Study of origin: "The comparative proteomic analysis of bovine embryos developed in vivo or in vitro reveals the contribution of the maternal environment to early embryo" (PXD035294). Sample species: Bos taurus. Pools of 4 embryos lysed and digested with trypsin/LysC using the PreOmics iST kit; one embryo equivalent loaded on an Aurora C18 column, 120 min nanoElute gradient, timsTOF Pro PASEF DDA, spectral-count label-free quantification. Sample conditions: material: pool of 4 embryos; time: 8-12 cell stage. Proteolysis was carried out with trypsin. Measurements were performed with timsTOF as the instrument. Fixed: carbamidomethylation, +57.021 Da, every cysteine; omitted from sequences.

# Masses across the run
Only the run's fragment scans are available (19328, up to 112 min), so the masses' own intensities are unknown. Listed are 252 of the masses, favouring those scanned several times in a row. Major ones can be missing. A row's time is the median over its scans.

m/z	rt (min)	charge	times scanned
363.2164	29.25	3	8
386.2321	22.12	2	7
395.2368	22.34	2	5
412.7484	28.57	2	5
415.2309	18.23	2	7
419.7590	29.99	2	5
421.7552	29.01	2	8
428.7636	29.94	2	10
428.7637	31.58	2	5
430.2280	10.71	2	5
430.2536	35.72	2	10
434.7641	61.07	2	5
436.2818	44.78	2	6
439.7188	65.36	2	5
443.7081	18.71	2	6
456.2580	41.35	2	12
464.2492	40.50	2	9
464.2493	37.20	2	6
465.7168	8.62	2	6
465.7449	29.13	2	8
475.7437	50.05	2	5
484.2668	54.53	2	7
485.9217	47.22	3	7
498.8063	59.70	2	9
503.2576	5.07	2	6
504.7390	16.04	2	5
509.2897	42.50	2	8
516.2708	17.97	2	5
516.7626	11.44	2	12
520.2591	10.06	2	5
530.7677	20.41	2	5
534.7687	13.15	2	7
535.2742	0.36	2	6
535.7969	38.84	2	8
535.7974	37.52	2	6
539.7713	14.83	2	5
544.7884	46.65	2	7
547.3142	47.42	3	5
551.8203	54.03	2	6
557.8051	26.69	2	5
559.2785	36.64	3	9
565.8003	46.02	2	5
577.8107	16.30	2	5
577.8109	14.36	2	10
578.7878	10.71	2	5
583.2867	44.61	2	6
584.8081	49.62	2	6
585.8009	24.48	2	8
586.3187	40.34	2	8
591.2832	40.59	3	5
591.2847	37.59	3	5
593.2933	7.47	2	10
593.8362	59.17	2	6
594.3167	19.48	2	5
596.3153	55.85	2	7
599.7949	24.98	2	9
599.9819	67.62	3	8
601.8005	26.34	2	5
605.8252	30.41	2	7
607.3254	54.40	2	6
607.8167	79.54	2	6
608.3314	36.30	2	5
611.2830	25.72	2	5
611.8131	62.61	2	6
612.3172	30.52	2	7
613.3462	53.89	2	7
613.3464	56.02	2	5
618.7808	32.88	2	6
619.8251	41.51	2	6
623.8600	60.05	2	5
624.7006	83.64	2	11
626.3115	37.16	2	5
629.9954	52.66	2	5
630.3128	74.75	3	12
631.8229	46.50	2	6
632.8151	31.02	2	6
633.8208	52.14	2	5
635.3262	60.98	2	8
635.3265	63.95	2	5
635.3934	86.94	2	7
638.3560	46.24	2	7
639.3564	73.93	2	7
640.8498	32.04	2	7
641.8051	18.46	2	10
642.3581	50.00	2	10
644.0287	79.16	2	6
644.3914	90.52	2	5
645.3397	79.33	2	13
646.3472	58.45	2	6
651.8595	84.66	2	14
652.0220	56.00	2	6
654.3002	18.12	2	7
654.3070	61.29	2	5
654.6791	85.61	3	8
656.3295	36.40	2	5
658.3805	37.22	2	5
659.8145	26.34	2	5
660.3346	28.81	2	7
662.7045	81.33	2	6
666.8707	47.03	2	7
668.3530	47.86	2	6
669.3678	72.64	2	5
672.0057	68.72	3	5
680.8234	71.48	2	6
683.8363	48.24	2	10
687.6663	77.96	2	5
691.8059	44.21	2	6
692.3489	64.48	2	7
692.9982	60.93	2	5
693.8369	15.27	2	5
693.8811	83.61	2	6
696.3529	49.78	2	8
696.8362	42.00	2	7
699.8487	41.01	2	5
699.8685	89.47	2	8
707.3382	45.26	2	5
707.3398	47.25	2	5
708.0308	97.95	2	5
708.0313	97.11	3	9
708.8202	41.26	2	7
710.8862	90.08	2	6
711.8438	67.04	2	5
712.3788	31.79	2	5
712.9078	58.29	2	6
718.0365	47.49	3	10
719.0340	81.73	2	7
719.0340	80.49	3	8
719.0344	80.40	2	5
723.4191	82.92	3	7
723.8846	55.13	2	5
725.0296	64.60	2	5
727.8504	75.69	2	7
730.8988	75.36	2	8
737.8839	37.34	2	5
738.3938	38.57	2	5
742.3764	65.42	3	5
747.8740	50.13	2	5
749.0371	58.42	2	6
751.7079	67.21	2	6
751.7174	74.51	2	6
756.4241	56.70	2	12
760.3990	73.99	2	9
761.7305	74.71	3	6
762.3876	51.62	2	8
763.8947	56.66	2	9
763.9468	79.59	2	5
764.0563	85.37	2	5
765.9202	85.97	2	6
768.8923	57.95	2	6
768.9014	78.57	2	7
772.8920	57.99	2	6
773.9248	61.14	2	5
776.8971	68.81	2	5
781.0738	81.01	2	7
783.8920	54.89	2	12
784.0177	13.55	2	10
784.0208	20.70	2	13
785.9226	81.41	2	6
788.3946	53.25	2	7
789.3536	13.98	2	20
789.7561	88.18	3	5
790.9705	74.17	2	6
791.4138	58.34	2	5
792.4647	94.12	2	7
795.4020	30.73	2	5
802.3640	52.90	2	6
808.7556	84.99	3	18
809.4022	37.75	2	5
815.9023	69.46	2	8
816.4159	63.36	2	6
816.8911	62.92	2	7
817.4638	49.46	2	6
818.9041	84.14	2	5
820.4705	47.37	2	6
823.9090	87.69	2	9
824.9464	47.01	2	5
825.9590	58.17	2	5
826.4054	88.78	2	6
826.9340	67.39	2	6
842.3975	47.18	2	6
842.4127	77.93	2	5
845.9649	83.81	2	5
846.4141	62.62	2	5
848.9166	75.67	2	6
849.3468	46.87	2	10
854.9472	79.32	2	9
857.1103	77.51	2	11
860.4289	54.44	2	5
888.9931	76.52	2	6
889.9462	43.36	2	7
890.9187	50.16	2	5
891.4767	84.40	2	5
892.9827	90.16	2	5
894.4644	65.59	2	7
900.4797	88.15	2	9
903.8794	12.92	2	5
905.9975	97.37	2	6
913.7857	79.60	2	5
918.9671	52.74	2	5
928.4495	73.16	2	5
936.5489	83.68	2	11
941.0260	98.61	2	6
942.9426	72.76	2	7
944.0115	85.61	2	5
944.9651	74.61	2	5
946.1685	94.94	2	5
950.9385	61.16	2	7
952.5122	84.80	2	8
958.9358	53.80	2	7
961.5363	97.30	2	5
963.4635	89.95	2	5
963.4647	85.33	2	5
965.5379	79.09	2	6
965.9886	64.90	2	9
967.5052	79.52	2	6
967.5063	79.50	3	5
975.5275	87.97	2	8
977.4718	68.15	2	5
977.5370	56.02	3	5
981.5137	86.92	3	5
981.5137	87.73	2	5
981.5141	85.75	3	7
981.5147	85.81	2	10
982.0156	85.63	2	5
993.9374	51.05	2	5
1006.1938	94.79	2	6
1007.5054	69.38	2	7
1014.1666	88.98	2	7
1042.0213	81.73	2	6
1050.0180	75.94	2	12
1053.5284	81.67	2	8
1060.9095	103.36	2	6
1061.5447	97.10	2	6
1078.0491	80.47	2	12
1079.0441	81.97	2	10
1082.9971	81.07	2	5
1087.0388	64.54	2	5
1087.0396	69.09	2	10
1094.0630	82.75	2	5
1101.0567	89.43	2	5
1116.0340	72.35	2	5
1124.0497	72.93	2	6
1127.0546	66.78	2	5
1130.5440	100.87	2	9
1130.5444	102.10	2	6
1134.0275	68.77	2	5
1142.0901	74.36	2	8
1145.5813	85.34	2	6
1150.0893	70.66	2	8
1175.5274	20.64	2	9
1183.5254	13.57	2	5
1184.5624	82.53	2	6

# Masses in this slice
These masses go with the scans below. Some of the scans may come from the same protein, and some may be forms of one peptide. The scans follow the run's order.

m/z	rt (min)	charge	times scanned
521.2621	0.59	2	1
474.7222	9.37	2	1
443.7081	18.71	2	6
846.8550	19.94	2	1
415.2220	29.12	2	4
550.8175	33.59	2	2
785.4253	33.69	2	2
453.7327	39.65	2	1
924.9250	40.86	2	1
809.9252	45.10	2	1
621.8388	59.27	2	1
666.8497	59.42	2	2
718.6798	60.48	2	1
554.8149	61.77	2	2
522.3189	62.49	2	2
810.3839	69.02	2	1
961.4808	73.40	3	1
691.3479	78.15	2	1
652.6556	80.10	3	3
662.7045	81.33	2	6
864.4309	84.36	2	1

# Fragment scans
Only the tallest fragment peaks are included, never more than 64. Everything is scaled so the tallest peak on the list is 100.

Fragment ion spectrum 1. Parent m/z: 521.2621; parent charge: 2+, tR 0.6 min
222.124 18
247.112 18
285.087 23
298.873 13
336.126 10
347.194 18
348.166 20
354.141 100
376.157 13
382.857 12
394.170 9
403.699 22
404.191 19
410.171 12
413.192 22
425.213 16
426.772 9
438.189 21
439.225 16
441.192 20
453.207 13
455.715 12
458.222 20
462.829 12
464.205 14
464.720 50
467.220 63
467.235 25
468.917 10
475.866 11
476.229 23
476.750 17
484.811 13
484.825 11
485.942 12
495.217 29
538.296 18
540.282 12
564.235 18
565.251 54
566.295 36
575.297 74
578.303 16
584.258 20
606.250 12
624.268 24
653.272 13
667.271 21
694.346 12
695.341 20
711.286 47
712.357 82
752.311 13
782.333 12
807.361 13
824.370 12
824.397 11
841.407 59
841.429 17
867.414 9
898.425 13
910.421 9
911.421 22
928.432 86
Peptide: ISEHVEEAK [confident]
Fragment annotation: 347.194 is y3+, 476.229 is y4+, 575.297 is y5+, 712.357 is y6+, 841.407 is y7+, 928.432 is y8+, 464.720 is y8++, 467.220 is b4+, 566.295 is b5+, 695.341 is b6+, 348.166 is b6++, 824.370 is b7+, 458.222 is y4-H2O+, 694.346 is y6-H2O+, 910.421 is y8-H2O+, 911.421 is y8-NH3+, 455.715 is y8-H2O++, 439.225 is a4+, 538.296 is a5+, 336.126 is SEH-H2O internal, 354.141 is SEH internal, 453.207 is SEHV internal, 495.217 is EHVE internal

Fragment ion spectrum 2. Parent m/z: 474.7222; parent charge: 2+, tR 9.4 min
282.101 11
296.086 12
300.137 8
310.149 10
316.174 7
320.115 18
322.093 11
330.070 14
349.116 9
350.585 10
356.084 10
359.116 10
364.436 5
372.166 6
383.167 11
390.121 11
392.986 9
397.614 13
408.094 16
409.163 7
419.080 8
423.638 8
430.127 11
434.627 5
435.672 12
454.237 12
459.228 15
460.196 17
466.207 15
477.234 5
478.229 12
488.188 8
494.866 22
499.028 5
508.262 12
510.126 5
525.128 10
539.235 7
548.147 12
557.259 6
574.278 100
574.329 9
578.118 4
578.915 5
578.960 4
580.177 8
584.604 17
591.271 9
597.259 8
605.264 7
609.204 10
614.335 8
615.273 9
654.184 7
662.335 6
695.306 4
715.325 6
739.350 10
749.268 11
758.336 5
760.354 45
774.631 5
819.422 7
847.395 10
Peptide: TSWPNSEK [confident]
Fragment annotation: 477.234 is y4+, 574.278 is y5+, 760.354 is y6+, 847.395 is y7+, 459.228 is y4-H2O+, 460.196 is y4-NH3+, 557.259 is y5-NH3+, 372.166 is y6-NH3++, 466.207 is precursor-NH3++

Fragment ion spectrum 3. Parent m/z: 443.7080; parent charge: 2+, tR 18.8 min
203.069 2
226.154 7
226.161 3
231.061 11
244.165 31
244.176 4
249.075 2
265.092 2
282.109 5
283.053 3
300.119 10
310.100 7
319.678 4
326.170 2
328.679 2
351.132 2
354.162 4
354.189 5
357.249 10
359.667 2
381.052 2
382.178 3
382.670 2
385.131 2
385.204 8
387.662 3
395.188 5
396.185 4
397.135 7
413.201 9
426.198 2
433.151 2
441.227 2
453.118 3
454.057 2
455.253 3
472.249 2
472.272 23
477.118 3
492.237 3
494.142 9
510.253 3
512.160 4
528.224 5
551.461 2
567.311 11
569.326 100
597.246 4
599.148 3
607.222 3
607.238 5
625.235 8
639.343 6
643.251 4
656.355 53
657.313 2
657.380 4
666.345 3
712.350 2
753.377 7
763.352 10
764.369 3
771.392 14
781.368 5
Peptide: DDSPDLPK [confident]
Fragment annotation: 244.165 is y2+, 357.249 is y3+, 472.272 is y4+, 569.326 is y5+, 656.355 is y6+, 328.679 is y6++, 771.392 is y7+, 231.061 is b2+, 643.251 is b6+, 226.154 is y2-H2O+, 455.253 is y4-NH3+, 639.343 is y6-NH3+, 319.678 is y6-H2O++, 753.377 is y7-H2O+, 397.135 is b4-H2O+, 512.160 is b5-H2O+, 625.235 is b6-H2O+, 203.069 is a2+, 282.109 is DSP-H2O internal, 300.119 is DSP internal, 326.170 is PDL internal, 413.201 is SPDL internal

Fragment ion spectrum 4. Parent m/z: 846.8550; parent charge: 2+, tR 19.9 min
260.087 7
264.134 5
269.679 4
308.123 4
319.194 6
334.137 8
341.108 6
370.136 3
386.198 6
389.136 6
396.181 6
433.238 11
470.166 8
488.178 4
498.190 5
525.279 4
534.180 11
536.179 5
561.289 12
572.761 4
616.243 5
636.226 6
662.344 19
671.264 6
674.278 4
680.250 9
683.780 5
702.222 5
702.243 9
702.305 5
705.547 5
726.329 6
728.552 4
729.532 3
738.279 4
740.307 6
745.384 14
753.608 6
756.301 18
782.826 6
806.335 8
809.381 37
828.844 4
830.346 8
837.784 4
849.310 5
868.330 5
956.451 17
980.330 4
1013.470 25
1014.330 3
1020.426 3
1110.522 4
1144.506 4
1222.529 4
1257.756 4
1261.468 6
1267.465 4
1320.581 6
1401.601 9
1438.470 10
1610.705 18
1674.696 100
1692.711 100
Peptide: QYSGDEGFM(+15.99)TQNTAK [confident]
Fragment annotation: 319.194 is y3+, 433.238 is y4+, 561.289 is y5+, 662.344 is y6+, 809.381 is y7+, 956.451 is y8+, 1013.470 is y9+, 1401.601 is y13+, 782.826 is y14++, 680.250 is b6+, 745.384 is y7-CH4SO+, 534.180 is b5-NH3+, 264.134 is a2+, 1692.711 is precursor+, 260.087 is SGD internal, 308.123 is YSG internal, 334.137 is EGF internal

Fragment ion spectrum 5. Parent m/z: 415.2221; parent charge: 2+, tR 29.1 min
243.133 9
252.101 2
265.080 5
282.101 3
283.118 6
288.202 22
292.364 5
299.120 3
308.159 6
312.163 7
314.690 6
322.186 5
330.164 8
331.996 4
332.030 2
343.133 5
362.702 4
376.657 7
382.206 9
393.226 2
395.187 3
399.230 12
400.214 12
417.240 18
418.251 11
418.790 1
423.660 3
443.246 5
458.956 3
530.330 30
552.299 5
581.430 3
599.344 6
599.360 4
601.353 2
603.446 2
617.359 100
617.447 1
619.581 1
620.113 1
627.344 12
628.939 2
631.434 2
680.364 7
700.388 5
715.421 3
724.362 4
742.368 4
Peptide: ELSDPLR [unlikely]
Fragment annotation: 288.202 is y2+, 700.388 is y6+, 243.133 is b2+, 330.164 is b3+

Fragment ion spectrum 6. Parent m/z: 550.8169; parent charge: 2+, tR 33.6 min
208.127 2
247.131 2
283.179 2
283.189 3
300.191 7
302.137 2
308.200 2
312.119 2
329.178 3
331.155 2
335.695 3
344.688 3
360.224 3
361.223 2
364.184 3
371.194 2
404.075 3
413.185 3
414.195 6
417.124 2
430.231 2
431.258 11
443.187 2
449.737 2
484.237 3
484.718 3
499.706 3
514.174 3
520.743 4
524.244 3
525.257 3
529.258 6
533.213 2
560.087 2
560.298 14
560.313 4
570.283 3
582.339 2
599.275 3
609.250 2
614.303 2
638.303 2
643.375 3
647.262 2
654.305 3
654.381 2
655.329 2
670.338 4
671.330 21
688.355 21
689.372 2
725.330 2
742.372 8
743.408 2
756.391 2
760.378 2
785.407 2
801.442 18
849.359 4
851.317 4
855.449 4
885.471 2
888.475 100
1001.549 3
Peptide: VISLQEANVK [confident]
Fragment annotation: 360.224 is y3+, 431.258 is y4+, 560.298 is y5+, 688.355 is y6+, 344.688 is y6++, 801.442 is y7+, 888.475 is y8+, 1001.549 is y9+, 300.191 is b3+, 855.449 is b8+, 670.338 is y6-H2O+, 671.330 is y6-NH3+, 329.178 is SLQ internal, 414.195 is EANV internal, 443.187 is QEAN internal

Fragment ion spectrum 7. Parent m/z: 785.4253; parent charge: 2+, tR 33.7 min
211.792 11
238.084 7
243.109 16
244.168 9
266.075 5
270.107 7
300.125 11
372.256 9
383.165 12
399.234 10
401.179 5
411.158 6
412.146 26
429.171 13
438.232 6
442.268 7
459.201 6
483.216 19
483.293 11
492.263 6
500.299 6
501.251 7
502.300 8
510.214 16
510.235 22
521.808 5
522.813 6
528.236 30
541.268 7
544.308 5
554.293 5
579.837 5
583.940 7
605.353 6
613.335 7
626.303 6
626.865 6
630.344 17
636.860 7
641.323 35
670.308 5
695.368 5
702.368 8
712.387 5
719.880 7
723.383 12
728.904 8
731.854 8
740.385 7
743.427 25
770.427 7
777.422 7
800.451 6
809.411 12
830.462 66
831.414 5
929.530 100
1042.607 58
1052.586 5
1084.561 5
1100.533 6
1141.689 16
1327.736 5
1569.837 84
Peptide: GGQGEVIVSIEEKPK [confident]
Fragment annotation: 244.168 is y2+, 372.256 is y3+, 630.344 is y5+, 743.427 is y6+, 830.462 is y7+, 929.530 is y8+, 1042.607 is y9+, 521.808 is y9++, 1141.689 is y10+, 1327.736 is y12+, 243.109 is b3+, 300.125 is b4+, 429.171 is b5+, 528.236 is b6+, 641.323 is b7+, 740.385 is b8+, 712.387 is b14++, 483.293 is y4-H2O+, 626.865 is y11-H2O++, 719.880 is y13-NH3++, 411.158 is b5-H2O+, 412.146 is b5-NH3+, 510.235 is b6-H2O+, 809.411 is b9-H2O+, 401.179 is a5+, 1569.837 is precursor+

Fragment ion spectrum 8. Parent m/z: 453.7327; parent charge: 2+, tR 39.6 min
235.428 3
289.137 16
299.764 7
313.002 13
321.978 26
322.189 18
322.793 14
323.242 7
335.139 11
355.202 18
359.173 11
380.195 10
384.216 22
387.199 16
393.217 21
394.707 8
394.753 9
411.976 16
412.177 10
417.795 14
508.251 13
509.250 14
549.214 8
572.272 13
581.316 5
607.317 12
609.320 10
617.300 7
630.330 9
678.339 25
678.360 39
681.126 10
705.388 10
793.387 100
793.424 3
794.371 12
Peptide: LDAVDFAR [confident]
Fragment annotation: 393.217 is y3+, 508.251 is y4+, 607.317 is y5+, 678.360 is y6+, 793.387 is y7+

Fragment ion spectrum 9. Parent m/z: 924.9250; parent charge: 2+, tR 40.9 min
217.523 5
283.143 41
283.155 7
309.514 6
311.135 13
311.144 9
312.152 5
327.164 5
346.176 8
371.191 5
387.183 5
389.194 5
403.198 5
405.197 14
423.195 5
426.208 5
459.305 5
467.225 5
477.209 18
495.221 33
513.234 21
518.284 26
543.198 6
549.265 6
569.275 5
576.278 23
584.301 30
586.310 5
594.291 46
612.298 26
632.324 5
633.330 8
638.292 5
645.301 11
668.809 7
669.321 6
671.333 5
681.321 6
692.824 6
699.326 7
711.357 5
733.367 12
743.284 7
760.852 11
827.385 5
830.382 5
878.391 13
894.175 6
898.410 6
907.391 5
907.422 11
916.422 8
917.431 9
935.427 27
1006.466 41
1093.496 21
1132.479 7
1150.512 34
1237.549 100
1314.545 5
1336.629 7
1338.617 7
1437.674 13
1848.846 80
Peptide: YFTTVSGSASDTNIEEK [confident]
Fragment annotation: 405.197 is y3+, 518.284 is y4+, 632.324 is y5+, 733.367 is y6+, 935.427 is y8+, 1006.466 is y9+, 1093.496 is y10+, 1150.512 is y11+, 1237.549 is y12+, 1336.629 is y13+, 668.809 is y13++, 1437.674 is y14+, 311.135 is b2+, 513.234 is b4+, 612.298 is b5+, 699.326 is b6+, 387.183 is y3-H2O+, 830.382 is y7-H2O+, 917.431 is y8-H2O+, 760.852 is y15-H2O++, 495.221 is b4-H2O+, 594.291 is b5-H2O+, 681.321 is b6-H2O+, 1314.545 is b13-NH3+, 283.143 is a2+, 584.301 is a5+, 671.333 is a6+, 916.422 is precursor-NH3++, 1848.846 is precursor+

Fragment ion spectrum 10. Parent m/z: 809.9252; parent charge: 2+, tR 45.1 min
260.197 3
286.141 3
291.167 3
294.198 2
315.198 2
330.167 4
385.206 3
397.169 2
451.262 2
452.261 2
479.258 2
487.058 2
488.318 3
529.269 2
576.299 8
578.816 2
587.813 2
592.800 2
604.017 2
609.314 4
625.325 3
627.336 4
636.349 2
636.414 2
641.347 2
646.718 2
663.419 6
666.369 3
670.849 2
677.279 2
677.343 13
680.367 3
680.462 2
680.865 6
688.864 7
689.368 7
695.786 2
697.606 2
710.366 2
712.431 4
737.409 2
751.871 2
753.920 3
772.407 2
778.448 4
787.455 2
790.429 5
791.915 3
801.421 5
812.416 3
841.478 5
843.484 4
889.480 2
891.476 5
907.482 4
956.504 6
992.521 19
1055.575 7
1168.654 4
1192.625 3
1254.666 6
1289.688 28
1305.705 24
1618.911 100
Peptide: LESPTVTTLTPTSSGK [confident]
Fragment annotation: 291.167 is y3+, 576.299 is y6+, 677.343 is y7+, 790.429 is y8+, 891.476 is y9+, 992.521 is y10+, 1192.625 is y12+, 1289.688 is y13+, 688.864 is y14++, 330.167 is b3+, 627.336 is b6+, 772.407 is y8-H2O+, 587.813 is y12-H2O++, 636.349 is y13-H2O++, 609.314 is b6-H2O+, 710.366 is b7-H2O+, 801.421 is precursor-NH3++, 286.141 is SPT internal, 385.206 is SPTV internal, 689.368 is y14++ isotope

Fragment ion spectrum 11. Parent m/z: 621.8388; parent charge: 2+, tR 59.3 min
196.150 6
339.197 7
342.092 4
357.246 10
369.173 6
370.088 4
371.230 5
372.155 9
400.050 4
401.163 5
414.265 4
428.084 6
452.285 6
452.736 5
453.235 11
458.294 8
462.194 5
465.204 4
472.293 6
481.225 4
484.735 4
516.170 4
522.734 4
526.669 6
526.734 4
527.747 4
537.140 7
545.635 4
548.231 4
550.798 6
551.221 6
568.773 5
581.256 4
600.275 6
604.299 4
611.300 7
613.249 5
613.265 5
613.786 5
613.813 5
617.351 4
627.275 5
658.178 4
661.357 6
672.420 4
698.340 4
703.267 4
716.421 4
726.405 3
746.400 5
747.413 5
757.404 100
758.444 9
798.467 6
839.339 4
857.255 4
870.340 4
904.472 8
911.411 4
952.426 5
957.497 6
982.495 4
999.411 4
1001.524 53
Peptide: QIPFPSDTPLK [confident]
Fragment annotation: 357.246 is y3+, 458.294 is y4+, 757.404 is y7+, 904.472 is y8+, 452.736 is y8++, 1001.524 is y9+, 339.197 is b3+, 401.163 is PSDT internal, 611.300 is PSDTPL internal

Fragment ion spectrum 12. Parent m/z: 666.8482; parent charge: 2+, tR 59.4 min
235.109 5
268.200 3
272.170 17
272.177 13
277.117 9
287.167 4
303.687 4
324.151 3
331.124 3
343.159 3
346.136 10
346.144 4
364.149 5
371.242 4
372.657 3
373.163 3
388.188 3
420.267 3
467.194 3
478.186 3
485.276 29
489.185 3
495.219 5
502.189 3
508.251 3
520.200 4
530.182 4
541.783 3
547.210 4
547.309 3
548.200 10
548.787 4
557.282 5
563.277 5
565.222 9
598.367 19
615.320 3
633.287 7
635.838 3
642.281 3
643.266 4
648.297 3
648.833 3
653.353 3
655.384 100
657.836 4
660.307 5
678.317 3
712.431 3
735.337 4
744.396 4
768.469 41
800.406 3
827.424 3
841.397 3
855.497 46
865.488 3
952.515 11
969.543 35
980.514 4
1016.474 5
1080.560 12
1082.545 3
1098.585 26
Peptide: SFENSLGINVPR [confident]
Fragment annotation: 272.170 is y2+, 371.242 is y3+, 485.276 is y4+, 598.367 is y5+, 655.384 is y6+, 768.469 is y7+, 855.497 is y8+, 969.543 is y9+, 1098.585 is y10+, 235.109 is b2+, 364.149 is b3+, 478.186 is b4+, 565.222 is b5+, 678.317 is b6+, 735.337 is b7+, 952.515 is y9-NH3+, 1080.560 is y10-H2O+, 346.136 is b3-H2O+, 547.210 is b5-H2O+, 548.200 is b5-NH3+, 660.307 is b6-H2O+, 657.836 is precursor-H2O++, 277.117 is FE internal, 331.124 is ENS internal

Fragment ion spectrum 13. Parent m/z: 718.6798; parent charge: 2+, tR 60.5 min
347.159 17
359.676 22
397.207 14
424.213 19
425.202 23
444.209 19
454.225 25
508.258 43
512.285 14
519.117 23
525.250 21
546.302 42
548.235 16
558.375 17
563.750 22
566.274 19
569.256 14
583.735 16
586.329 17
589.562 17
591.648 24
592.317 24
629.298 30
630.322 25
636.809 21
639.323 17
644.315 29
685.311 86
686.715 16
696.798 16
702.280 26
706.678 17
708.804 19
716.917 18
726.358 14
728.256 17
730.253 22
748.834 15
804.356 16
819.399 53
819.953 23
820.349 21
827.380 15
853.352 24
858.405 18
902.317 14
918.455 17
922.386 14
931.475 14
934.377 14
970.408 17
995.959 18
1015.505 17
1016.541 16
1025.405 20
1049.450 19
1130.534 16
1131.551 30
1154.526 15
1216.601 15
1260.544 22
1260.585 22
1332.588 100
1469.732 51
Peptide: no confident match

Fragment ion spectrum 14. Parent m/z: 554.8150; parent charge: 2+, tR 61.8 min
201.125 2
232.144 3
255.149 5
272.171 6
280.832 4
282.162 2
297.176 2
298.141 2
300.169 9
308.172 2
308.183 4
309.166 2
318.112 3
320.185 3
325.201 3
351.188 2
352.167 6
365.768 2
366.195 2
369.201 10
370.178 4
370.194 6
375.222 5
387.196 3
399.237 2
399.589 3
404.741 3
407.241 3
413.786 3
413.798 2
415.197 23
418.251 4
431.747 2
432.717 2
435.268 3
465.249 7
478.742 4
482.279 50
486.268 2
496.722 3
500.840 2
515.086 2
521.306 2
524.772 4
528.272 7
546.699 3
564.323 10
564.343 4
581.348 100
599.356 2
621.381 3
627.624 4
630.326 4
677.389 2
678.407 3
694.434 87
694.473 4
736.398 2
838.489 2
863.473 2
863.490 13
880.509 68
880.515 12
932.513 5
Peptide: DIWLVIHGR [confident]
Fragment annotation: 232.144 is y2+, 369.201 is y3+, 482.279 is y4+, 581.348 is y5+, 694.434 is y6+, 880.515 is y7+, 415.197 is b3+, 528.272 is b4+, 351.188 is y3-H2O+, 352.167 is y3-NH3+, 465.249 is y4-NH3+, 564.323 is y5-NH3+, 863.490 is y7-NH3+, 201.125 is a2+, 387.196 is a3+, 300.169 is IW internal, 308.172 is IHG internal, 399.237 is WLV internal, 407.241 is VIHG internal

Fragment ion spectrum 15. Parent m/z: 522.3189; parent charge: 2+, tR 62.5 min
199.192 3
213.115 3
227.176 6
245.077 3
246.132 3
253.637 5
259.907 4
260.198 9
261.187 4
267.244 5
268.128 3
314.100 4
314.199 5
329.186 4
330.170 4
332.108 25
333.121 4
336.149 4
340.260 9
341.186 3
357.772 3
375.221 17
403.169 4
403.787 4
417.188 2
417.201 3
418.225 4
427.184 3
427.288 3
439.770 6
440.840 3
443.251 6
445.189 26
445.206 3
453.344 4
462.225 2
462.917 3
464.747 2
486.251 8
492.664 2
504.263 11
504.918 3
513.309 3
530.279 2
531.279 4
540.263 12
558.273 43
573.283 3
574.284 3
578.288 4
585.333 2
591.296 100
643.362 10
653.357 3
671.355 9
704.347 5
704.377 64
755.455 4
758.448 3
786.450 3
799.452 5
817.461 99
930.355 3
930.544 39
Peptide: ILLISEDLK [confident]
Fragment annotation: 260.198 is y2+, 375.221 is y3+, 504.263 is y4+, 591.296 is y5+, 704.377 is y6+, 817.461 is y7+, 930.544 is y8+, 227.176 is b2+, 340.260 is b3+, 453.344 is b4+, 486.251 is y4-H2O+, 573.283 is y5-H2O+, 799.452 is y7-H2O+, 513.309 is precursor-H2O++, 245.077 is ED internal, 332.108 is SED internal, 427.288 is LLIS internal, 443.251 is LISE internal, 445.189 is ISED internal

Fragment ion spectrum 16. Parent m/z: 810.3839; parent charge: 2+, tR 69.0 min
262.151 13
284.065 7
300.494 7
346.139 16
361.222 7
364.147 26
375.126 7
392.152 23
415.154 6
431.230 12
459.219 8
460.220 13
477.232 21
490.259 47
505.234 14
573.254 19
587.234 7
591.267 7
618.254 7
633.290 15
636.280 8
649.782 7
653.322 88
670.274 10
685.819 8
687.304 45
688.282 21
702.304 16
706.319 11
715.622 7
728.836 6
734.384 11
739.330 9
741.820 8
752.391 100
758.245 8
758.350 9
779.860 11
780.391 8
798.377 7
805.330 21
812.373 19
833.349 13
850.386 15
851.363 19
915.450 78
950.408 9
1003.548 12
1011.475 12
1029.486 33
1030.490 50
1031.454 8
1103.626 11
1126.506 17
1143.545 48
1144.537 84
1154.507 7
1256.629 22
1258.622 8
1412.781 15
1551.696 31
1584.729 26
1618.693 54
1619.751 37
Peptide: ESFLNNYVYEVSR [confident]
Fragment annotation: 262.151 is y2+, 361.222 is y3+, 490.259 is y4+, 653.322 is y5+, 752.391 is y6+, 915.450 is y7+, 1029.486 is y8+, 1143.545 is y9+, 1256.629 is y10+, 364.147 is b3+, 477.232 is b4+, 591.267 is b5+, 734.384 is y6-H2O+, 1011.475 is y8-H2O+, 1126.506 is y9-NH3+, 346.139 is b3-H2O+, 459.219 is b4-H2O+, 573.254 is b5-H2O+, 687.304 is b6-H2O+, 688.282 is b6-NH3+, 850.386 is b7-H2O+, 851.363 is b7-NH3+, 950.408 is b8-NH3+, 1619.751 is precursor+, 392.152 is NNY internal

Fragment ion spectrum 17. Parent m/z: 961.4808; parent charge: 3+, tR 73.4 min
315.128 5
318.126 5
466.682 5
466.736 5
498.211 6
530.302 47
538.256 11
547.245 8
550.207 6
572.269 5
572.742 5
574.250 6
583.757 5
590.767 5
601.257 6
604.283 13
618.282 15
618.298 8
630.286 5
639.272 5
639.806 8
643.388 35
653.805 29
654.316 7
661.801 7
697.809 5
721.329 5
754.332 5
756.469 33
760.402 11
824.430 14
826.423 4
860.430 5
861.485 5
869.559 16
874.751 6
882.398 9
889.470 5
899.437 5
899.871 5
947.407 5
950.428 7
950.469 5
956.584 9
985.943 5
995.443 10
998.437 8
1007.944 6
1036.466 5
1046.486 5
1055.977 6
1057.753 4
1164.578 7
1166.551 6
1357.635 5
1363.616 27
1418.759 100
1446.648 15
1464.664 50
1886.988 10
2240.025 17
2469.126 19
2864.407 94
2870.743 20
Peptide: AVADQASEHSPAAAGTPDSYSLLLNQLR [probable]
Fragment annotation: 530.302 is y4+, 643.388 is y5+, 756.469 is y6+, 869.559 is y7+, 956.584 is y8+, 1418.759 is y12+, 760.402 is y13++, 824.430 is y15++, 1886.988 is y18+, 547.245 is b11++, 618.282 is b13++, 653.805 is b14++, 1363.616 is b15+, 1464.664 is b16+, 882.398 is b19++, 2240.025 is b23+, 538.256 is b6-H2O+, 754.332 is b8-H2O+, 574.250 is b12-NH3++, 1446.648 is b16-H2O+, 998.437 is b21-H2O++, 315.128 is ADQ internal

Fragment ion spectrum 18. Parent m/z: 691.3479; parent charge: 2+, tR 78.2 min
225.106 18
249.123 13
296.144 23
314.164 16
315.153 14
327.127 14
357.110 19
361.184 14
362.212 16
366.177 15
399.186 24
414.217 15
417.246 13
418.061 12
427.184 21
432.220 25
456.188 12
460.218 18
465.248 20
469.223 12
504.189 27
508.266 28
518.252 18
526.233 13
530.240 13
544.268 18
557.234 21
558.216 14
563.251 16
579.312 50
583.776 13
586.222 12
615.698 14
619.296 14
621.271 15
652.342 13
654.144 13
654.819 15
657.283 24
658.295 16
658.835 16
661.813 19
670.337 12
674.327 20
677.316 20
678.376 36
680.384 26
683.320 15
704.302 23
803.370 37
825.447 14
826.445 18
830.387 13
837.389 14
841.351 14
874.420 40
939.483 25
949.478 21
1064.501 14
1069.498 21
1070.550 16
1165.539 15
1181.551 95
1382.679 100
Peptide: TVME(-18.01)NFVAFVDK [probable]
Fragment annotation: 508.266 is y4+, 579.312 is y5+, 678.376 is y6+, 825.447 is y7+, 939.483 is y8+, 1181.551 is y10+, 557.234 is b5+, 704.302 is b6+, 803.370 is b7+, 874.420 is b8+, 361.184 is NFV internal, 417.246 is VAFV internal, 432.220 is NFVA internal, 456.188 is VME(-18.01)N internal, 465.248 is FVAF internal, 504.189 is ME(-18.01)NF internal

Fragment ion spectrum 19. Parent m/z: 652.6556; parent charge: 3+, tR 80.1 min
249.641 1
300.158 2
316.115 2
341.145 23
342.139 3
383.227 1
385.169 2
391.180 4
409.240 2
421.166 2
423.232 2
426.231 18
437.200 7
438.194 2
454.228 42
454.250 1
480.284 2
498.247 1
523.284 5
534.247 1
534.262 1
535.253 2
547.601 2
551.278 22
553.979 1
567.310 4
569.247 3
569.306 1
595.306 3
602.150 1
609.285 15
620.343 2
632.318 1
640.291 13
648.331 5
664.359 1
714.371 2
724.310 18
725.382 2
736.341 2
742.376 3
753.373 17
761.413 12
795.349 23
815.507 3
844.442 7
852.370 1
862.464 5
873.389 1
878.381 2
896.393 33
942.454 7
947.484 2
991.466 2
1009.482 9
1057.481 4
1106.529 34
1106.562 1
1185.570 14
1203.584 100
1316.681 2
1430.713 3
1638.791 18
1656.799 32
Peptide: DAIPENLPPLTADFAEDK [confident]
Fragment annotation: 391.180 is y3+, 609.285 is y5+, 724.310 is y6+, 795.349 is y7+, 896.393 is y8+, 1009.482 is y9+, 1106.529 is y10+, 1203.584 is y11+, 1316.681 is y12+, 1430.713 is y13+, 1656.799 is y15+, 300.158 is b3+, 640.291 is b6+, 753.373 is b7+, 947.484 is b9+, 878.381 is y8-H2O+, 991.466 is y9-H2O+, 1185.570 is y11-H2O+, 1638.791 is y15-H2O+, 736.341 is b7-NH3+, 725.382 is a7+, 316.115 is AED internal, 341.145 is PEN internal, 383.227 is PLTA internal, 409.240 is PPLT internal, 454.228 is IPEN internal, 551.278 is PENLP internal, 595.306 is PPLTAD internal, 648.331 is PENLPP internal

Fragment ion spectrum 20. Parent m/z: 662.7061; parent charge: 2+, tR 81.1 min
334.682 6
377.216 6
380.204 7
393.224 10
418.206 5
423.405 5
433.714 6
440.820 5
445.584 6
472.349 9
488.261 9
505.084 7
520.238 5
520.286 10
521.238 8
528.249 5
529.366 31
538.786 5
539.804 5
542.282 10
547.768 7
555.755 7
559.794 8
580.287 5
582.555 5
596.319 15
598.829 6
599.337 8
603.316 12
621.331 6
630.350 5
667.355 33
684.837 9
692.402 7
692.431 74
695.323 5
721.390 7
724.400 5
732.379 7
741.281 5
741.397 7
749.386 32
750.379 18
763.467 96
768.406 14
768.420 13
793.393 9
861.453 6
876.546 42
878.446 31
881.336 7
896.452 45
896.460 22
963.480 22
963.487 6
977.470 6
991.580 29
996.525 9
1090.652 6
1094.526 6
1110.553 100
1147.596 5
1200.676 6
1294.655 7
Peptide: no confident match

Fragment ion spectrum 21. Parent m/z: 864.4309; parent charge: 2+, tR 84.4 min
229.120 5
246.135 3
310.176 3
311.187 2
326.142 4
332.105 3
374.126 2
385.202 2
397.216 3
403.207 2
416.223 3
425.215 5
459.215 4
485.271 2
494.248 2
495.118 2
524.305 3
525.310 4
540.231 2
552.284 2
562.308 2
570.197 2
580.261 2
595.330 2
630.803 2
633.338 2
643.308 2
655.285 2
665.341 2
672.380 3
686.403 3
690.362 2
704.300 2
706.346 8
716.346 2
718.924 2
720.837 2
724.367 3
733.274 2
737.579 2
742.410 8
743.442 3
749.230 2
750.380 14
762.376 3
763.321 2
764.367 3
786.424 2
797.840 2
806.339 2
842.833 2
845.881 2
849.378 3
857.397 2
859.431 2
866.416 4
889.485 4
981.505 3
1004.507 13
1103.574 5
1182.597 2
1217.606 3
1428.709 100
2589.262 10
Peptide: DLAPNNVDFAFTLYK [confident]
Fragment annotation: 310.176 is y2+, 524.305 is y4+, 742.410 is y6+, 889.485 is y7+, 1004.507 is y8+, 1103.574 is y9+, 552.284 is y9++, 1217.606 is y10+, 1428.709 is y12+, 750.380 is y13++, 229.120 is b2+, 397.216 is b4+, 724.367 is b7+, 494.248 is y8-NH3++, 706.346 is b7-H2O+, 425.215 is PNNV internal

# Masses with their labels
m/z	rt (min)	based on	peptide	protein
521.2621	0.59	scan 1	ISEHVEEAK	STX3
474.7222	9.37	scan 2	TSWPNSEK	MYO5B
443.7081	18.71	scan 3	DDSPDLPK	ALB
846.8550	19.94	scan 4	QYSGDEGFM(+15.99)TQNTAK	MYO5B
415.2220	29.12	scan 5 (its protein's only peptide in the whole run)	ELSDPLR (only a guess)	WNT2B, if the peptide is right (rests on one peptide)
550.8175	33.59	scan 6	VISLQEANVK	TOMM70
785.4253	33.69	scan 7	GGQGEVIVSIEEKPK	NASP
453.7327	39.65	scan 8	LDAVDFAR	TFRC
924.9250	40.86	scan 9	YFTTVSGSASDTNIEEK	MYO5B
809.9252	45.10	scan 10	LESPTVTTLTPTSSGK	PYCR2
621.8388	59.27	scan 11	QIPFPSDTPLK	AIMP1
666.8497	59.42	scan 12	SFENSLGINVPR	UGP2
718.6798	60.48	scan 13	unlabelled	-
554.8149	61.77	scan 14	DIWLVIHGR	CYB5B
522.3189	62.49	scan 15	ILLISEDLK	PPID
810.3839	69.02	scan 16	ESFLNNYVYEVSR	AFM
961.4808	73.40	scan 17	AVADQASEHSPAAAGTPDSYSLLLNQLR	MYO5B
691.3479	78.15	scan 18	TVME(-18.01)NFVAFVDK	ALB
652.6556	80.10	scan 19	DAIPENLPPLTADFAEDK	ALB
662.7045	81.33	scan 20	unlabelled	-
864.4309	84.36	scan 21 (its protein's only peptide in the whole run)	DLAPNNVDFAFTLYK	SERPINA6 (rests on one peptide)

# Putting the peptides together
- Scans 2, 4, 9 and 17: 4 peptides of Unconventional myosin-Vb (MYO5B, A0A3Q1MKF2). These scans cover residues 179-195, 1219-1246, 1287-1294 and 1560-1574 of its 1846 residues.
- Scans 3, 18 and 19: 3 peptides of Albumin (ALB, P02769). These scans cover residues 131-138, 319-336 and 569-580 of its 607 residues.